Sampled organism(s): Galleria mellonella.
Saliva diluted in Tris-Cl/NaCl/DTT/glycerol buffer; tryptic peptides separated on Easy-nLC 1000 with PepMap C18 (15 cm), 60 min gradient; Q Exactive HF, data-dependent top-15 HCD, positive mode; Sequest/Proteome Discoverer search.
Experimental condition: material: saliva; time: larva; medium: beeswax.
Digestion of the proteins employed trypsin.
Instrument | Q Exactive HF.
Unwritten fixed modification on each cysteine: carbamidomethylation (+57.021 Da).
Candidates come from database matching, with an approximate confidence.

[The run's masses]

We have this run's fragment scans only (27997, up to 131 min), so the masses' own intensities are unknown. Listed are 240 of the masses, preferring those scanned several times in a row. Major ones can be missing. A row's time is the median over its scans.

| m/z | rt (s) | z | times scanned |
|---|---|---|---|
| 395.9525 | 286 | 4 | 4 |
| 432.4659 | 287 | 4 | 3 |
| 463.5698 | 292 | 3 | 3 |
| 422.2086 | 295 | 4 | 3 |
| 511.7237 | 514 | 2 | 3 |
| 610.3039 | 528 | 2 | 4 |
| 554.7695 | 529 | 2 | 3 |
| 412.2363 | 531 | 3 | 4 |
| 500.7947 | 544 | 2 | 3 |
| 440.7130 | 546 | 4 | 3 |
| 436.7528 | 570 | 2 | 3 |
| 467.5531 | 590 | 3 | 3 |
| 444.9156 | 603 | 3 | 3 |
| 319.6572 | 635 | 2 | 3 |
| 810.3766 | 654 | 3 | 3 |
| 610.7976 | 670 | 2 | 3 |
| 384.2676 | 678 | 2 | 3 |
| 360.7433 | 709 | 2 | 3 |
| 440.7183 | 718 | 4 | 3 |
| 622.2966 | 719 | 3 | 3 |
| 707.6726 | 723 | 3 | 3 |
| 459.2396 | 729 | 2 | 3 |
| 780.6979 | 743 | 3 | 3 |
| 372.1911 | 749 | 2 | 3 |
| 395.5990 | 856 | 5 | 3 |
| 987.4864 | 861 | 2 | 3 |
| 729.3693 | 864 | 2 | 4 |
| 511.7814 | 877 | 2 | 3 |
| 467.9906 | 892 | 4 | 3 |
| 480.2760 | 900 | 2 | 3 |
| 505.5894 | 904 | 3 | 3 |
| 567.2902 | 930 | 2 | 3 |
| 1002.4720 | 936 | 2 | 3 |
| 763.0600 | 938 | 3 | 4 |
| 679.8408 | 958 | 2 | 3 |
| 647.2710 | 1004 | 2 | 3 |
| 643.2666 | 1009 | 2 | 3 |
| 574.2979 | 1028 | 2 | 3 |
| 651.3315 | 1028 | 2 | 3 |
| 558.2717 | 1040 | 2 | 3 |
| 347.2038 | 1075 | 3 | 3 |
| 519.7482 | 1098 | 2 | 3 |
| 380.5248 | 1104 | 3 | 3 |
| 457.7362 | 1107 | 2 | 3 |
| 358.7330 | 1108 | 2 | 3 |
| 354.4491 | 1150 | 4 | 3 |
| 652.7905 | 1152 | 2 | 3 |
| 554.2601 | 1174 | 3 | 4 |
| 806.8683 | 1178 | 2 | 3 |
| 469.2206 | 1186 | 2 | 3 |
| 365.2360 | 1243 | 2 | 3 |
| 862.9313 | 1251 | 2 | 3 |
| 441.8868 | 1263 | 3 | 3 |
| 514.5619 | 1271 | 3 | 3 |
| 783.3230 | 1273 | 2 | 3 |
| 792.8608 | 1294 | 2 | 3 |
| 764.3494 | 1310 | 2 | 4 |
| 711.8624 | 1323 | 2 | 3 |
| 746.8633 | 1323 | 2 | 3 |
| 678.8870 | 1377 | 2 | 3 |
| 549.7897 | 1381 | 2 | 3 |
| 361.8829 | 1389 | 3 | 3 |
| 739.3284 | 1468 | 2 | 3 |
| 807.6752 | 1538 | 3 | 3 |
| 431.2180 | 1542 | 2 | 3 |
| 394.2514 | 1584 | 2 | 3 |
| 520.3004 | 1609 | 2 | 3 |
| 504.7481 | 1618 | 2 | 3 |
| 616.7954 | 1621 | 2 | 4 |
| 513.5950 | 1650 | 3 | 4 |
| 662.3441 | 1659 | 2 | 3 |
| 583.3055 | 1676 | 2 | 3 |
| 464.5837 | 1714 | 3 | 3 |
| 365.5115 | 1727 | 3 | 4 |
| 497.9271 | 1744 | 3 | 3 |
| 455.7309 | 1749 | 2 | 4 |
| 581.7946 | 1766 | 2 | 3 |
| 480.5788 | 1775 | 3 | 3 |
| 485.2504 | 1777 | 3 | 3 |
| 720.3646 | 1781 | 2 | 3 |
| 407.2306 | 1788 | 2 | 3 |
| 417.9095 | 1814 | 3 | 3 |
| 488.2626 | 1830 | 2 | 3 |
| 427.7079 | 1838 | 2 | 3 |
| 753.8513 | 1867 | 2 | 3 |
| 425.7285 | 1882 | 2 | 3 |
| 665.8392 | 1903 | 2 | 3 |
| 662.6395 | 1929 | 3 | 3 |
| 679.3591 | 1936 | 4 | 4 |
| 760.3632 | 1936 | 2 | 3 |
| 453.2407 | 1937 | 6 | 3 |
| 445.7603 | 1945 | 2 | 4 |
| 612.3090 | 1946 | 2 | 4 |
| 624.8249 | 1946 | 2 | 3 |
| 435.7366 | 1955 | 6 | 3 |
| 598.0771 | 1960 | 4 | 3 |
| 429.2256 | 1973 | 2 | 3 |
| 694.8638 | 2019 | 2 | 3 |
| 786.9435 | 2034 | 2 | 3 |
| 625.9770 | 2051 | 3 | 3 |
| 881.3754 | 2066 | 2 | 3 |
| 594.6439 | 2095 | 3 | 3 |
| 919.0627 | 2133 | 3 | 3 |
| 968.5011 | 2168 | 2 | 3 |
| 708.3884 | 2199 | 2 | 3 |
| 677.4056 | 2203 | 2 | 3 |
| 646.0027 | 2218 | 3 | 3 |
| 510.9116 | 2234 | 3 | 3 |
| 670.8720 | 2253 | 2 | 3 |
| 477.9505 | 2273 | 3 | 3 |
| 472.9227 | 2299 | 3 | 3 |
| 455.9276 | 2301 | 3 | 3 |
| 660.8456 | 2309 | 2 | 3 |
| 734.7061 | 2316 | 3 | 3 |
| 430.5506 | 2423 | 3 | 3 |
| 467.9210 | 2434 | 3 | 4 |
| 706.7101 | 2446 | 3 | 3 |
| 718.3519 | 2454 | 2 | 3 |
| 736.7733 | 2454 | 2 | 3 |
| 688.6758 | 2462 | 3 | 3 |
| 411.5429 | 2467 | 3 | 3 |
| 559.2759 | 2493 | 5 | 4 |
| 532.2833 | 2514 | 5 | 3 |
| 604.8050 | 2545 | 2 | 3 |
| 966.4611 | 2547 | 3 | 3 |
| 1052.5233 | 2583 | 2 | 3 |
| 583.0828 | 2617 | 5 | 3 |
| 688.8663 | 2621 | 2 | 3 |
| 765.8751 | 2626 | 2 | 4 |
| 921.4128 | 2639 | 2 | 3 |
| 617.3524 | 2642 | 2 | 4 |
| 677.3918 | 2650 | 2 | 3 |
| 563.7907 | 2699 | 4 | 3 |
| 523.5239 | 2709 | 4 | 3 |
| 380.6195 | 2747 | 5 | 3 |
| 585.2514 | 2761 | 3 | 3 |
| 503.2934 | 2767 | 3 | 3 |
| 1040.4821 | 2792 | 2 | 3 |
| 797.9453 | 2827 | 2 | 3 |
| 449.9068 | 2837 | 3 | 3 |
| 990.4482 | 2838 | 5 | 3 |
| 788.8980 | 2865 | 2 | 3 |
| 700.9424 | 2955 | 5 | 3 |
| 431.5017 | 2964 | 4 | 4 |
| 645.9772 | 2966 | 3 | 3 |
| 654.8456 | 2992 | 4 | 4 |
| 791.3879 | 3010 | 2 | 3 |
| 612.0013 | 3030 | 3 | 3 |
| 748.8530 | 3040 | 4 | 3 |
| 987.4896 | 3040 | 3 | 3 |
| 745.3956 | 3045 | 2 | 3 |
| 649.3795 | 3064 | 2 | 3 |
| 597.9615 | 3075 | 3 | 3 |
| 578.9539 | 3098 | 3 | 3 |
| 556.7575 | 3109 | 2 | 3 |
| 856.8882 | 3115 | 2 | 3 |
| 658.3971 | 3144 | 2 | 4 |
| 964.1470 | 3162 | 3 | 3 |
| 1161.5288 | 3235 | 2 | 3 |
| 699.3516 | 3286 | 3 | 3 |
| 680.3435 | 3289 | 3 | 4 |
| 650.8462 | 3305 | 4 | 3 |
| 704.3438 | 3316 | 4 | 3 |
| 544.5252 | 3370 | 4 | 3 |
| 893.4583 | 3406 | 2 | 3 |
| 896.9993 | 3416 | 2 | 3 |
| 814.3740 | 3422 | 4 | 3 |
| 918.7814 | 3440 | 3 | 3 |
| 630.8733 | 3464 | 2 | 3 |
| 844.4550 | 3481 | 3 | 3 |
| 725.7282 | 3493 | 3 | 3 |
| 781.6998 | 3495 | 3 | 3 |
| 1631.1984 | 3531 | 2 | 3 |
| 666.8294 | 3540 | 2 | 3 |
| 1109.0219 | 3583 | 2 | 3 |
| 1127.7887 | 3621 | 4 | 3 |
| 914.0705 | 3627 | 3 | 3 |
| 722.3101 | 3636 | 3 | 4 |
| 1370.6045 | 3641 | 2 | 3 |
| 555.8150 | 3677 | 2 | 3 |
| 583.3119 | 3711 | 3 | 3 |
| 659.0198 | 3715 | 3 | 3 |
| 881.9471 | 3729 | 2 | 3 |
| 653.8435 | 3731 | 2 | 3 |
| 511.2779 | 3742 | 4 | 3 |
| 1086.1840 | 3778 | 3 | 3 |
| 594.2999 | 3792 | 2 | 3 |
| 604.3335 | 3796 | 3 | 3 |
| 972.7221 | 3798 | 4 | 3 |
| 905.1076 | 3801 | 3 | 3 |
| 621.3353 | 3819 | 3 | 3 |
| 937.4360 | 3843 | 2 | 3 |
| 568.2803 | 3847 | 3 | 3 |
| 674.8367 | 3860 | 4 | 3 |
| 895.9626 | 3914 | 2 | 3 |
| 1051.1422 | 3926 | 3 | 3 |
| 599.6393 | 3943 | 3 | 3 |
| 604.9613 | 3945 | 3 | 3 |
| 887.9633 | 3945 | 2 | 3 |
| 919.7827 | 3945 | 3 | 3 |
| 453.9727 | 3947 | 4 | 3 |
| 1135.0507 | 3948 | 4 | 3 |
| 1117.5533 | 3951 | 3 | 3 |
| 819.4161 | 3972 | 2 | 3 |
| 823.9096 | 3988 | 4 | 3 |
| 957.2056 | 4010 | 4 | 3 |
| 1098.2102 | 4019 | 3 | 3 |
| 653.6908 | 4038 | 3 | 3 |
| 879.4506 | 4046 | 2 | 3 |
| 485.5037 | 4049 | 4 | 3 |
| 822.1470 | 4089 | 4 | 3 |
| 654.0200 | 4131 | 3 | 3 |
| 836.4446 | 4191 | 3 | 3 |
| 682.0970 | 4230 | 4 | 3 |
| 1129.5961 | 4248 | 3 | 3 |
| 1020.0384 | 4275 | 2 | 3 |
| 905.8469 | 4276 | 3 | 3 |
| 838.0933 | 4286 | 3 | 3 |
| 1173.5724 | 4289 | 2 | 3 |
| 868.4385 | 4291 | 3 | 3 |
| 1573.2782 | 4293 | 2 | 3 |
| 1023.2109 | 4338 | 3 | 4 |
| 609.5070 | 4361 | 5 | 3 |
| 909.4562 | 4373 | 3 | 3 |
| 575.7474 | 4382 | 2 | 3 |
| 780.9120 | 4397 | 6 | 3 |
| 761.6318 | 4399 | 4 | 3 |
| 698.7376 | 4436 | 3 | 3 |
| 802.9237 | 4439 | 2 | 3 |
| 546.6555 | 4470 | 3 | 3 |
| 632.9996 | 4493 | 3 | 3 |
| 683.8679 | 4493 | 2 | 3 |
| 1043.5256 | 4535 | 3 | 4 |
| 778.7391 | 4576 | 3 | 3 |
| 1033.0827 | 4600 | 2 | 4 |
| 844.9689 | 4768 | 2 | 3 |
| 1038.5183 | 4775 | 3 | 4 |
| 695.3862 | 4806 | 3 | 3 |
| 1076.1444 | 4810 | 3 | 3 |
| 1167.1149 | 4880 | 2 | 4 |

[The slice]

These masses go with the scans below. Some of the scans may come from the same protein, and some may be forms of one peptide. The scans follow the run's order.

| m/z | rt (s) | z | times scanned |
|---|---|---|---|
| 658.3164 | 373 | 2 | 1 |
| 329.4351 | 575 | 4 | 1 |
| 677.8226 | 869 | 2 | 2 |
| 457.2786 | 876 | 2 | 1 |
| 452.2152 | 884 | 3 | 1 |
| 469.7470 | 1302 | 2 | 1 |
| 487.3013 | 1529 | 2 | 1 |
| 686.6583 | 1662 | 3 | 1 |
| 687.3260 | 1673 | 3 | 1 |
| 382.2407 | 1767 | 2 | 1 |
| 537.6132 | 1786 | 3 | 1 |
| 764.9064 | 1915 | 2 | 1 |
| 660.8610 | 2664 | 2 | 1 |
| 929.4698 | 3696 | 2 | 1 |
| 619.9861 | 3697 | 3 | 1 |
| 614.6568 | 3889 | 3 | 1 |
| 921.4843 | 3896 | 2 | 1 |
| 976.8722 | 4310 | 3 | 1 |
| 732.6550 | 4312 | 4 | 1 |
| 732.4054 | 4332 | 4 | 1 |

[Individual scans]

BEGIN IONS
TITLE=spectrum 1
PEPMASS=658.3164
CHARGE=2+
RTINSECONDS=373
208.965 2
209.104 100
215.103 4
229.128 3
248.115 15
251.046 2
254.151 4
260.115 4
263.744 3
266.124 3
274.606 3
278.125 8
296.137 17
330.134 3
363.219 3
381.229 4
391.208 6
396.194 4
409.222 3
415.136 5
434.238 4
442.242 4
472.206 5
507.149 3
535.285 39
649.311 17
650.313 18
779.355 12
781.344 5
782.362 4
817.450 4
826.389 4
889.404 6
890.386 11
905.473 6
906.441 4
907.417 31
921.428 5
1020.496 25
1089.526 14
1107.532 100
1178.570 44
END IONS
Fragment assignments:
434.238,y4
535.285,y5
650.313,y6
779.355,y7
907.417,y8
1020.496,y9
1107.532,y10
1178.570,y11
209.104,b2
296.137,b3
409.222,b4
781.344,b7
229.128,y2-NH3
889.404,y8-H2O
890.386,y8-NH3
1089.526,y10-H2O
278.125,b3-H2O
391.208,b4-H2O
381.229,a4
649.311,p-H2O^2+
Candidate: HASIQEDTSTAR (confidence 0.99)

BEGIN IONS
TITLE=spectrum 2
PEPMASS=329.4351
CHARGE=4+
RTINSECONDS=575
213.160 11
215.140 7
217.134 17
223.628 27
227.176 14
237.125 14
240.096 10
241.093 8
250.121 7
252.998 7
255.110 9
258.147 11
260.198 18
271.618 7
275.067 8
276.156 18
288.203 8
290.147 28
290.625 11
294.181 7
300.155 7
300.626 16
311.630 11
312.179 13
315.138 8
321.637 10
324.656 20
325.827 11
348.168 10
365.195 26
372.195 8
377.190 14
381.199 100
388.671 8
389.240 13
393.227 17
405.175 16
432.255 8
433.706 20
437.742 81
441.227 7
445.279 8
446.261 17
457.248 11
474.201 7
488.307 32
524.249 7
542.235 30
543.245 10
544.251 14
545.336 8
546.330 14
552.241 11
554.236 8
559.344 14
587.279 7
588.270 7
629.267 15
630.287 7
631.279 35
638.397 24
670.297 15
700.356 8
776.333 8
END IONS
Fragment assignments: none
Candidate: not identified

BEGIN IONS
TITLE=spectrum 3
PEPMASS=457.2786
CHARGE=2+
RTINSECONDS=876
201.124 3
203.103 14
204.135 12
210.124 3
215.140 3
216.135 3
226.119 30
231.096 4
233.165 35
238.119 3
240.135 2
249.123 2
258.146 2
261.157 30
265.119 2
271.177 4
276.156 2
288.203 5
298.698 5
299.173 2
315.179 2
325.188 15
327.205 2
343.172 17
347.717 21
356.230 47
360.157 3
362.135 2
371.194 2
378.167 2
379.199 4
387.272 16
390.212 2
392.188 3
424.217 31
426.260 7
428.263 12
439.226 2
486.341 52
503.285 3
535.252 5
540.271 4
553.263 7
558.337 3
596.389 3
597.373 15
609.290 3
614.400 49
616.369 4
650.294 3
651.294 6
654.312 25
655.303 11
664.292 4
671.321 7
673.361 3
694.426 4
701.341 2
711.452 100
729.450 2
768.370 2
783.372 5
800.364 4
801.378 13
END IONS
Fragment assignments:
288.203,y2
387.272,y3
486.341,y4
614.400,y5
711.452,y6
356.230,y6^2+
203.103,b2
271.177,y2-NH3
597.373,y5-NH3
694.426,y6-NH3
347.717,y6-NH3^2+
226.119,PQ internal
325.188,PQV internal
327.205,QVV internal
Candidate: TTPQVVLR (confidence 0.99)

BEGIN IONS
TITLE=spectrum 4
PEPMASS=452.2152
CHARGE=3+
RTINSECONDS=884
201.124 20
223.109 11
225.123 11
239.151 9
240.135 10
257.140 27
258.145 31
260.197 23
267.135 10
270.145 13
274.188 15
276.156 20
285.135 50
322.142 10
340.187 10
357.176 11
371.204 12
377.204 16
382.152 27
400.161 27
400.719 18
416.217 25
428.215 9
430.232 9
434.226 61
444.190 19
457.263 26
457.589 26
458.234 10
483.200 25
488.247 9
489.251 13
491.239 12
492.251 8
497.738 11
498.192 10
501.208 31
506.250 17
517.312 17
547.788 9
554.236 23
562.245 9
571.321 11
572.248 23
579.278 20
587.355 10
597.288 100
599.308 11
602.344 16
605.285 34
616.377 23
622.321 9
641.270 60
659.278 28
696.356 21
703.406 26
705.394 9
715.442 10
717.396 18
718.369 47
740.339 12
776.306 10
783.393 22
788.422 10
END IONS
Fragment assignments:
276.156,y2
377.204,y3
434.226,y4
597.288,y5
696.356,y6
783.393,y7
285.135,b2
400.161,b3
501.208,b4
572.248,b5
659.278,b6
258.145,y2-H2O
416.217,y4-H2O
579.278,y5-H2O
382.152,b3-H2O
483.200,b4-H2O
554.236,b5-H2O
641.270,b6-H2O
740.339,b7-H2O
257.140,a2
322.142,YGT internal
Candidate: HFDTASVYGTEK (confidence 0.99)

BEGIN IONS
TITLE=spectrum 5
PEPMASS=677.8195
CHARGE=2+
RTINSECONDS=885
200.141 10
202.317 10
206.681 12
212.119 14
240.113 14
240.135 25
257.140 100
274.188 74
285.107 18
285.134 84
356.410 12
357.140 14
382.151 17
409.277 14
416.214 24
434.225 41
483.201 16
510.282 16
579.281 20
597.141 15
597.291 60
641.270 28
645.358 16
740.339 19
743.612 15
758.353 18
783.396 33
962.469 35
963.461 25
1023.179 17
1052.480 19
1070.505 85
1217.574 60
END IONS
The same neutral mass as scan 4, in a different charge state and at about the same time. The peaks in common include scan 4's b2, y4, y5 and y7.
Fragment assignments:
434.225,y4
597.291,y5
783.396,y7
1070.505,y10
1217.574,y11
285.134,b2
758.353,b7
416.214,y4-H2O
579.281,y5-H2O
1052.480,y10-H2O
382.151,b3-H2O
483.201,b4-H2O
641.270,b6-H2O
740.339,b7-H2O
257.140,a2
Candidate: HFDTASVYGTEK (confidence 0.90)

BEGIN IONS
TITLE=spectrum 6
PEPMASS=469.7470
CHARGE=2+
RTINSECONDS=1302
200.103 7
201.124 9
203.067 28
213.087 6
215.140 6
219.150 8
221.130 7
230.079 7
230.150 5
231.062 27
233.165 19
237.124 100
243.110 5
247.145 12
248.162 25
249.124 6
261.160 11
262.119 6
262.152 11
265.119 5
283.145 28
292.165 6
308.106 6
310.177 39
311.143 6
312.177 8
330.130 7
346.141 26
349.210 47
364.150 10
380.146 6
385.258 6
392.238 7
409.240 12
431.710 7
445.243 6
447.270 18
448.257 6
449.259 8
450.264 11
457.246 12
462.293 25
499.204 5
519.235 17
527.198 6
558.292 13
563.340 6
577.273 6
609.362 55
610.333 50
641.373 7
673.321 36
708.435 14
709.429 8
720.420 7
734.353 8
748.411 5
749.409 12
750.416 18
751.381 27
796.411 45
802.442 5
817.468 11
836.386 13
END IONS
Fragment assignments:
248.162,y2
349.210,y3
462.293,y4
609.362,y5
708.435,y6
231.062,b2
330.130,b3
230.150,y2-H2O
673.321,b6-H2O
203.067,a2
Candidate: DDVFITTK (confidence 0.99)
Probable second peptide in the scan: TYDTFYK (2+, m/z 469.22): b2 265.119, y2 310.177, b3 380.146, y3 457.246, y4 558.292, y6 836.386

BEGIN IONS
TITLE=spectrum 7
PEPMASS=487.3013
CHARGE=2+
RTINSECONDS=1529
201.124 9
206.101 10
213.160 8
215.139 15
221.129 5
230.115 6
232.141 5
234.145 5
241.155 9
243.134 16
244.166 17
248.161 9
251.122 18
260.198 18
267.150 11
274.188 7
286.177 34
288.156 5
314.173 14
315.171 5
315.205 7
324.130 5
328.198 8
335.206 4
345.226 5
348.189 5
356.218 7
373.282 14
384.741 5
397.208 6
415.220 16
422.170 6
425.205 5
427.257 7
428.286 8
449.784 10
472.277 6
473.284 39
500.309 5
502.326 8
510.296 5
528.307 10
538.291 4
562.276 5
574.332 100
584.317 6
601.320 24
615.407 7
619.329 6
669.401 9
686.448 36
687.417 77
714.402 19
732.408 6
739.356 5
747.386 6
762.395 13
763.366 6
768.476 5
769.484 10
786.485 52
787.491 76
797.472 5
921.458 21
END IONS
Fragment assignments:
232.141,y2
345.226,y3
473.284,y5
574.332,y6
687.417,y7
786.485,y8
286.177,b3
500.309,b5
328.198,y3-NH3
669.401,y7-H2O
335.206,y7-H2O^2+
768.476,y8-H2O
384.741,y8-H2O^2+
230.115,TGA internal
769.484,y8-H2O isotope
787.491,y8 isotope
Candidate: SVVLTGALGR isolated at M+1 (confidence 0.85) or something else (confidence 0.15)

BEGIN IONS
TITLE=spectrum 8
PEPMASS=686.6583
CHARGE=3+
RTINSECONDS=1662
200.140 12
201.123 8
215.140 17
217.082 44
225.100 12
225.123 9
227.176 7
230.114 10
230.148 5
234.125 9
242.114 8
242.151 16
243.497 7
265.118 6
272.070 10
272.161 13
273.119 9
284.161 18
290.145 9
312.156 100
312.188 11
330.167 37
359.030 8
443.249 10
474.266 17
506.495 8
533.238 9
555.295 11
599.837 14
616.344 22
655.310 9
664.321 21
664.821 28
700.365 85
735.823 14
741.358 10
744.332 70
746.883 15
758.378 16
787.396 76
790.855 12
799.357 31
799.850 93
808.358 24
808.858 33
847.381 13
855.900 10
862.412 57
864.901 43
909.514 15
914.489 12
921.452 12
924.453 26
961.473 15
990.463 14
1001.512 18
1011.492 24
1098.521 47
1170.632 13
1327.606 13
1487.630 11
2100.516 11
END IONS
Fragment assignments:
290.145,y2
474.266,y4
700.365,y6
787.396,y7
924.453,y8
1011.492,y9
1098.521,y10
1327.606,y12
664.321,y12^2+
1487.630,y13
744.332,y13^2+
808.358,y14^2+
864.901,y15^2+
921.452,y16^2+
217.082,b2
330.167,b3
443.249,b4
273.119,y2-NH3
655.310,y12-H2O^2+
735.823,y13-NH3^2+
799.357,y14-H2O^2+
799.850,y14-NH3^2+
855.900,y15-H2O^2+
312.156,b3-H2O
215.140,TL internal
225.100,SH internal
227.176,LL internal
230.114,TQ internal
242.151,LQ internal
664.821,y12^2+ isotope
808.858,y14^2+ isotope
Candidate: DTLLQCTQSSHSPEALDR (confidence 0.99)

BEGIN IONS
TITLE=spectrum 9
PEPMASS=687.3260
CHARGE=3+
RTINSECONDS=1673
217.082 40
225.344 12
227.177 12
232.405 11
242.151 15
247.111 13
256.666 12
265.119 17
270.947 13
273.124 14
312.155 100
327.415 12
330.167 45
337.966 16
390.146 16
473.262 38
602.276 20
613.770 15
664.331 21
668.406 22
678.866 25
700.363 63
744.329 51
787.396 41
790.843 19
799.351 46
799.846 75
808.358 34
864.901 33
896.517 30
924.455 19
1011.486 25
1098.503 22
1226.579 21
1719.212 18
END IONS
Fragment assignments:
700.363,y6
787.396,y7
924.455,y8
1011.486,y9
1226.579,y11
744.329,y13^2+
808.358,y14^2+
864.901,y15^2+
217.082,b2
330.167,b3
799.351,y14-H2O^2+
799.846,y14-NH3^2+
312.155,b3-H2O
227.177,LL internal
242.151,LQ internal
390.146,QCT internal
Candidate: DTLLQCTQSSHSPEALDR isolated at M+2 (confidence 0.99)

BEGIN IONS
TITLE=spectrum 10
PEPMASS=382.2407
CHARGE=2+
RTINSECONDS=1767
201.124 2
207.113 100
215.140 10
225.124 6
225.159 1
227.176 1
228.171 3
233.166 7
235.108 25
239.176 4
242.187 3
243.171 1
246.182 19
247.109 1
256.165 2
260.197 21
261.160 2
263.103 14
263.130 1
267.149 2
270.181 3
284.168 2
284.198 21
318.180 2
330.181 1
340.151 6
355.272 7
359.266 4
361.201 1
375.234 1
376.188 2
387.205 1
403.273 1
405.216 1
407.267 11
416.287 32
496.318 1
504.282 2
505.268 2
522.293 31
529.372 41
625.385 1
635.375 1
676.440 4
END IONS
Fragment assignments:
246.182,y2
359.266,y3
416.287,y4
529.372,y5
676.440,y6
235.108,b2
405.216,b4
228.171,y2-H2O
330.181,b3-H2O
387.205,b4-H2O
207.113,a2
233.166,FI-CO internal
261.160,FI internal
270.181,GLV internal
284.198,IGL internal
318.180,FIG internal
Candidate: SFIGLVK (confidence 0.85) or something else (confidence 0.15)

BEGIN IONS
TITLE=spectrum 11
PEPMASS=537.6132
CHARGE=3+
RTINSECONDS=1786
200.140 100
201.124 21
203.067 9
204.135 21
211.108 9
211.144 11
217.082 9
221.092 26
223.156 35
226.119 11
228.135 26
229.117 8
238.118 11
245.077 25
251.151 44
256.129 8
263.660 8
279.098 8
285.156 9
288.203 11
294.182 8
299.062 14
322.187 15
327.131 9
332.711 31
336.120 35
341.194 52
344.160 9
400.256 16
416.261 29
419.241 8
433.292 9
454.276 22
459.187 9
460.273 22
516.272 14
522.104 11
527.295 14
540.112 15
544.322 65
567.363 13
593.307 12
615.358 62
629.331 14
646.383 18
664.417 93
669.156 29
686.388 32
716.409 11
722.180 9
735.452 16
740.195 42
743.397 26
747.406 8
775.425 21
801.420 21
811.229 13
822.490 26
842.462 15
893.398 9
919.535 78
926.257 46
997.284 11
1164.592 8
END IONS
Fragment assignments:
204.135,y2
341.194,y3
454.276,y4
567.363,y5
664.417,y6
332.711,y6^2+
735.452,y7
822.490,y8
919.535,y9
460.273,y9^2+
228.135,b2
285.156,b3
211.108,b2-NH3
200.140,a2
238.118,PSA-H2O internal
256.129,PSA internal
336.120,GYD internal
Candidate: NLGYDEPSAPLLHGK (confidence 0.99)

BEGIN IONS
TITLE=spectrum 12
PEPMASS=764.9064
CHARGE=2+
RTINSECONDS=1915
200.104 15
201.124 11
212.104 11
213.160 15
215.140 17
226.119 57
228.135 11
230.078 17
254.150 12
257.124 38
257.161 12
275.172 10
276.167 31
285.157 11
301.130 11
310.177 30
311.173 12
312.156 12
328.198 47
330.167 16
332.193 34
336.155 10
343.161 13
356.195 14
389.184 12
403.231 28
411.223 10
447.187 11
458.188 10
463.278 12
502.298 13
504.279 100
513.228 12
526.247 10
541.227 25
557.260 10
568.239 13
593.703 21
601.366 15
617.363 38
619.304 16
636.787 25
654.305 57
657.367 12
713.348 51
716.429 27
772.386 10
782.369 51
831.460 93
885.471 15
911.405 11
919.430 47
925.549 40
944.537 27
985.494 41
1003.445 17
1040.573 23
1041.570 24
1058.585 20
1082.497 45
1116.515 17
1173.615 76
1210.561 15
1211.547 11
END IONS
Fragment assignments:
275.172,y2
332.193,y3
403.231,y4
504.279,y5
617.363,y6
716.429,y7
831.460,y8
944.537,y9
1058.585,y10
1173.615,y11
200.104,b3
257.124,b4
356.195,b5
257.161,y2-H2O
1040.573,y10-H2O
1041.570,y10-NH3
568.239,b7-NH3
328.198,a5
228.135,AGV internal
285.157,GAGV internal
343.161,DNI internal
458.188,DNID internal
Candidate: AGAGVDNIDVITAGQK (confidence 0.99)

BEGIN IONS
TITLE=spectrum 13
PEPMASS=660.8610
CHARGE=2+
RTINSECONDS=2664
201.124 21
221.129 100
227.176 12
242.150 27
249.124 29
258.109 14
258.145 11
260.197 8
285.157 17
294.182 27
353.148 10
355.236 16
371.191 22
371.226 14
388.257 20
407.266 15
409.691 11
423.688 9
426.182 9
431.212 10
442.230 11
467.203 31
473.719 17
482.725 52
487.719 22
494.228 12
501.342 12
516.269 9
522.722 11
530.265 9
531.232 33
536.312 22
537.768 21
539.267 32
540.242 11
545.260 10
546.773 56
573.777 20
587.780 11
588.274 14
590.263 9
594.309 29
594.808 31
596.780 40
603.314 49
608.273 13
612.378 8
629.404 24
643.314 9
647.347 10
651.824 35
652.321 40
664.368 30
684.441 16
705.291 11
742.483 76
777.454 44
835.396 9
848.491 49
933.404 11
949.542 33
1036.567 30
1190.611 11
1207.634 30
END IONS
Fragment assignments:
294.182,y2
407.266,y3
536.312,y4
664.368,y5
777.454,y6
848.491,y7
949.542,y8
1036.567,y9
1207.634,y11
285.157,b3
647.347,y5-NH3
1190.611,y11-NH3
371.191,IQE internal
442.230,AIQE internal
Candidate: IGNSTAIQEIFK (confidence 0.70) or IGNSTAIQELFK (confidence 0.30)
I/L variants: identical fragment masses.

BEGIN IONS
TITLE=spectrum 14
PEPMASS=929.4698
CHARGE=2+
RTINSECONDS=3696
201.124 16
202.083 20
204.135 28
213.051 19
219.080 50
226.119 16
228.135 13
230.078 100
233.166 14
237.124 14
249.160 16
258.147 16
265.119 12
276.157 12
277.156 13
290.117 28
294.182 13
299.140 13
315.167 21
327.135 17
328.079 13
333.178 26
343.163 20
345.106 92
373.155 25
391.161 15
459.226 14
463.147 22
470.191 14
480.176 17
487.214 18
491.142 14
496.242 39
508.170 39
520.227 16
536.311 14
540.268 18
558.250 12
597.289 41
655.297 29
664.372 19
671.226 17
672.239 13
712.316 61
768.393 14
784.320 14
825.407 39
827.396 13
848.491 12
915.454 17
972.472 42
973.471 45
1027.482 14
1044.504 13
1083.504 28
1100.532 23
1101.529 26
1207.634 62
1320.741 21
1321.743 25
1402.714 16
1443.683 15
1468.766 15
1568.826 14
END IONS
Fragment assignments:
294.182,y2
536.311,y4
664.372,y5
848.491,y7
1207.634,y11
1568.826,y14
219.080,b2
290.117,b3
391.161,b4
277.156,y2-NH3
373.155,b4-H2O
520.227,b5-H2O
Candidate: MSATFIGNSTAIQELFK (confidence 0.80) or M[+15.9949]AATFIGNSTAIQEIFK (confidence 0.10)
The evidence is split between these peptides.

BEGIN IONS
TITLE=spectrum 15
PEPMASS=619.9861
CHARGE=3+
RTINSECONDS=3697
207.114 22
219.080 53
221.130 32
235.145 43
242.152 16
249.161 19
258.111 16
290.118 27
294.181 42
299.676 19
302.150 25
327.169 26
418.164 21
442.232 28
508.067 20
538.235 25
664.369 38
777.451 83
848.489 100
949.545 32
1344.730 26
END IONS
Fragment assignments:
294.181,y2
664.369,y5
777.451,y6
848.489,y7
949.545,y8
219.080,b2
290.118,b3
538.235,b5
242.152,IQ internal
258.111,QE internal
442.232,AIQE internal
Candidate: MSATFIGNSTAIQELFK (confidence 0.75) or M[+15.9949]AATFIGNSTAIQEIFK (confidence 0.15)
The evidence is split between these peptides.

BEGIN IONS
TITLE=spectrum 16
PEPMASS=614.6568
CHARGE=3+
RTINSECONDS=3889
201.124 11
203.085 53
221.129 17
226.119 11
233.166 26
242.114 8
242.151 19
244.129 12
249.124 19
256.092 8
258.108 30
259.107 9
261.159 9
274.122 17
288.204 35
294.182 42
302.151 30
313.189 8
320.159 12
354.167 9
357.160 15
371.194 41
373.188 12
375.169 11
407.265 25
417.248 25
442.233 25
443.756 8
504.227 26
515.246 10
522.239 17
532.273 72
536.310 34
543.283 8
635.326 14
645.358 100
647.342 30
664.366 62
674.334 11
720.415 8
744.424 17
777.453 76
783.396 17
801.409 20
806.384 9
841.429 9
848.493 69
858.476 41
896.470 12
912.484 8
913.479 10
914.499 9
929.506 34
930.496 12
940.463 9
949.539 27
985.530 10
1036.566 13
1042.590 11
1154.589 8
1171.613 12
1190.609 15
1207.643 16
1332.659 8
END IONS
Fragment assignments:
294.182,y2
407.265,y3
536.310,y4
664.366,y5
777.453,y6
848.493,y7
949.539,y8
1036.566,y9
1207.643,y11
203.085,b2
274.122,b3
375.169,b4
522.239,b5
635.326,b6
806.384,b8
647.342,y5-NH3
1190.609,y11-NH3
357.160,b4-H2O
504.227,b5-H2O
674.334,b7-H2O
221.129,TF-CO internal
226.119,AAT-H2O internal
233.166,FI-CO internal
242.151,IQ internal
244.129,AAT internal
249.124,TF internal
258.108,QE internal
261.159,FI internal
302.151,ATF-H2O internal
313.189,AIQ internal
320.159,ATF internal
371.194,IQE internal
442.233,AIQE internal
Candidate: MAATFIGNSTAIQEIFK (confidence 0.99)

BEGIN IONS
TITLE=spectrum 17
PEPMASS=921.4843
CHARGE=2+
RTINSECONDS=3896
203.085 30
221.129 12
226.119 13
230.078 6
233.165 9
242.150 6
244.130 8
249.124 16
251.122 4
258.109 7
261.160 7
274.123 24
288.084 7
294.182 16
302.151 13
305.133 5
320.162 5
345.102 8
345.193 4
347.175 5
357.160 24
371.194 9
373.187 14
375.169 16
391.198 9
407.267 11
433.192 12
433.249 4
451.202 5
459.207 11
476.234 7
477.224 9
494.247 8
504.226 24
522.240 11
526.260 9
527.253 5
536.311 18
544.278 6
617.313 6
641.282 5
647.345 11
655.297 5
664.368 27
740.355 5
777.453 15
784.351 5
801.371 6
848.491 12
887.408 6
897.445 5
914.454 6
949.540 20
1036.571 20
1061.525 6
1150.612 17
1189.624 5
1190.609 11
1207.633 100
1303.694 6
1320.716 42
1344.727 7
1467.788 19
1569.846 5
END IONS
Same neutral mass as scan 16, at another charge and at about the same time. Recurring here: scan 16's y3, y4, y5, y6, y7, y8, y9 and y11.
Fragment assignments:
294.182,y2
407.267,y3
536.311,y4
664.368,y5
777.453,y6
848.491,y7
949.540,y8
1036.571,y9
1150.612,y10
1207.633,y11
1320.716,y12
1467.788,y13
203.085,b2
274.123,b3
375.169,b4
522.240,b5
647.345,y5-NH3
1189.624,y11-H2O
1190.609,y11-NH3
1303.694,y12-NH3
357.160,b4-H2O
504.226,b5-H2O
617.313,b6-H2O
347.175,a4
494.247,a5
221.129,TF-CO internal
226.119,AAT-H2O internal
233.165,FI-CO internal
242.150,IQ internal
244.130,AAT internal
249.124,TF internal
258.109,QE internal
261.160,FI internal
302.151,ATF-H2O internal
320.162,ATF internal
371.194,IQE internal
391.198,AATF internal
433.249,ATFI internal
Candidate: MAATFIGNSTAIQEIFK (confidence 0.99)

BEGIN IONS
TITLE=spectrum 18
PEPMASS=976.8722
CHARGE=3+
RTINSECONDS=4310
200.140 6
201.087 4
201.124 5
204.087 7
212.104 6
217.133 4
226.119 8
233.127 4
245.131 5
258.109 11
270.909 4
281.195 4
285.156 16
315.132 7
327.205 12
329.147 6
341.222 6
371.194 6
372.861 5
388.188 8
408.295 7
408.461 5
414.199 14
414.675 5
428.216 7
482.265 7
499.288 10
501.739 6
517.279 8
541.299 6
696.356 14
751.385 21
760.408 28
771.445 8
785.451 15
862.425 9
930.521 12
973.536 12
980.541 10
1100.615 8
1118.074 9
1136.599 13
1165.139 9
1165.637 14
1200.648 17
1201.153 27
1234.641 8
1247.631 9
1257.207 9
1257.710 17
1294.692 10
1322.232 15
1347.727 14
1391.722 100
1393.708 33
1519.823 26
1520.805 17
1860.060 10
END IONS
Fragment assignments:
785.451,y7
973.536,y9
1136.599,y10
1391.722,y13
696.356,y13^2+
1519.823,y14
760.408,y14^2+
930.521,y17^2+
1100.615,y20^2+
1165.139,y21^2+
1200.648,y22^2+
1257.207,y23^2+
285.156,b3
414.199,b4
1294.692,b12
201.087,AE internal
201.124,VT internal
258.109,QE internal
315.132,GQE internal
327.205,LVN internal
329.147,AEQ internal
341.222,QLV internal
371.194,QEI internal
428.216,GQEI internal
1165.637,y21^2+ isotope
1201.153,y22^2+ isotope
1257.710,y23^2+ isotope
Candidate: VGQEIAEQLVNLIKPGTYSTPLAEVTR isolated at M+2 (confidence 0.85) or something else (confidence 0.15)

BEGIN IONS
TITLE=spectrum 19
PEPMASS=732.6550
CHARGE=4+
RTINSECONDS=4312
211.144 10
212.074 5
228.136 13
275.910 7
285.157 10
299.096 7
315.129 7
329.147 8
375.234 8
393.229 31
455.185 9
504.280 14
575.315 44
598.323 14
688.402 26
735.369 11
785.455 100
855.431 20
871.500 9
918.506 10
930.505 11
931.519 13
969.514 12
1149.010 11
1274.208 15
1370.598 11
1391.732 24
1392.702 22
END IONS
Fragment assignments:
375.234,y3
504.280,y4
575.315,y5
688.402,y6
785.455,y7
393.229,y7^2+
1391.732,y13
930.505,y17^2+
285.157,b3
598.323,b6
855.431,b8
211.144,PL internal
228.136,NL internal
315.129,GQE internal
329.147,AEQ internal
Candidate: VGQEIAEQLVNLIKPGTYSTPLAEVTR isolated at M+1 (confidence 0.85) or something else (confidence 0.15)

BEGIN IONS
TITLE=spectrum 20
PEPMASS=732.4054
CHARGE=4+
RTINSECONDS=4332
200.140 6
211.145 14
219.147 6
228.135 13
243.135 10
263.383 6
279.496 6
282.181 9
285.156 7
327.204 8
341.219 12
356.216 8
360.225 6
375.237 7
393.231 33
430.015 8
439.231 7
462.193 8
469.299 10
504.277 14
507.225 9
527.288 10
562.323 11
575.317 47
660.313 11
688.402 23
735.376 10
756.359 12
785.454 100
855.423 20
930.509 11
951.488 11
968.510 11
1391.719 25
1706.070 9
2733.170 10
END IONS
Fragment assignments:
375.237,y3
504.277,y4
575.317,y5
688.402,y6
785.454,y7
393.231,y7^2+
1391.719,y13
930.509,y17^2+
285.156,b3
527.288,b5
855.423,b8
968.510,b9
951.488,b9-NH3
200.140,NL-CO internal
211.145,PL internal
228.135,NL internal
243.135,EI internal
282.181,PLA internal
327.204,LVN internal
341.219,QLV internal
Candidate: VGQEIAEQLVNLIKPGTYSTPLAEVTR (confidence 0.90)

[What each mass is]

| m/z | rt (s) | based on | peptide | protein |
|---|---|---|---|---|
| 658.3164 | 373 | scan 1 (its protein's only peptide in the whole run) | HASIQEDTSTAR | 5-hydroxytryptamine receptor 3C-like isoform X1 (A0ABM3MTL6) (rests on one peptide) |
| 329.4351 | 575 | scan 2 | no label | - |
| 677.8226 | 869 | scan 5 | HFDTASVYGTEK | Aldo-keto reductase AKR2E4-like isoform X1 (A0ABM3N0J5) |
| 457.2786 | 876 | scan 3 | TTPQVVLR | Aldo-keto reductase AKR2E4-like isoform X1 (A0ABM3N0J5) |
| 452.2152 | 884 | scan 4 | HFDTASVYGTEK | Aldo-keto reductase AKR2E4-like isoform X1 (A0ABM3N0J5) |
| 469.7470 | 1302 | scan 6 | DDVFITTK | Aldo-keto reductase AKR2E4-like isoform X1 (A0ABM3N0J5) |
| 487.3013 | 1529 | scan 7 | SVVLTGALGR isolated at M+1 | - |
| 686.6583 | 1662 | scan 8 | DTLLQCTQSSHSPEALDR | Uncharacterized protein LOC113518496 (A0ABM3N2F4) |
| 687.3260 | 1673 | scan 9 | DTLLQCTQSSHSPEALDR isolated at M+2 | Uncharacterized protein LOC113518496 (A0ABM3N2F4) |
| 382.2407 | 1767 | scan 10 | SFIGLVK | Uncharacterized protein LOC113518496 (A0ABM3N2F4) |
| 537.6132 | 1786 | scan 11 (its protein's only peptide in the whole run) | NLGYDEPSAPLLHGK | Serine-rich adhesin for platelets-like isoform X1 (A0ABM3MHD7) (rests on one peptide) |
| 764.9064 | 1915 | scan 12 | AGAGVDNIDVITAGQK | D-3-phosphoglycerate dehydrogenase (A0A6J1X4Z2) |
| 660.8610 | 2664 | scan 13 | IGNSTAIQEIFK (I or L uncertain) | Tubulin beta chain (A0A6J1WHZ4) |
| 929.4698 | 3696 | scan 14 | MSATFIGNSTAIQELFK (uncertain) | - |
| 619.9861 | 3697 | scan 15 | MSATFIGNSTAIQELFK (uncertain) | - |
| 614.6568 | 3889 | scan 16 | MAATFIGNSTAIQEIFK | Tubulin beta chain (A0A6J1WHZ4) |
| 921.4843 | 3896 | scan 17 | MAATFIGNSTAIQEIFK | Tubulin beta chain (A0A6J1WHZ4) |
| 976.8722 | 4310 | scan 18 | VGQEIAEQLVNLIKPGTYSTPLAEVTR isolated at M+2 | D-3-phosphoglycerate dehydrogenase (A0A6J1X4Z2) |
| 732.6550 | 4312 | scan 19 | VGQEIAEQLVNLIKPGTYSTPLAEVTR isolated at M+1 | D-3-phosphoglycerate dehydrogenase (A0A6J1X4Z2) |
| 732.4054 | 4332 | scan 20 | VGQEIAEQLVNLIKPGTYSTPLAEVTR | D-3-phosphoglycerate dehydrogenase (A0A6J1X4Z2) |

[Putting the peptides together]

- Scans 3, 4, 5 and 6: 3 peptides of Aldo-keto reductase AKR2E4-like isoform X1 (LOC128202093, A0ABM3N0J5). These scans cover residues 73-84, 102-109 and 262-269 of its 345 residues.
- Scans 8, 9 and 10: 2 peptides of Uncharacterized protein LOC113518496 (LOC113518496, A0ABM3N2F4). These scans cover residues 417-434 and 470-476 of its 487 residues.
- Scans 12, 18, 19 and 20: 2 peptides of D-3-phosphoglycerate dehydrogenase (LOC113520105, A0A6J1X4Z2). These scans cover residues 75-90 and 297-323 of its 327 residues.
- Scans 13, 16 and 17: 2 peptides of Tubulin beta chain (LOC113511197, A0A6J1WHZ4). These scans cover residues 363-379 of its 447 residues.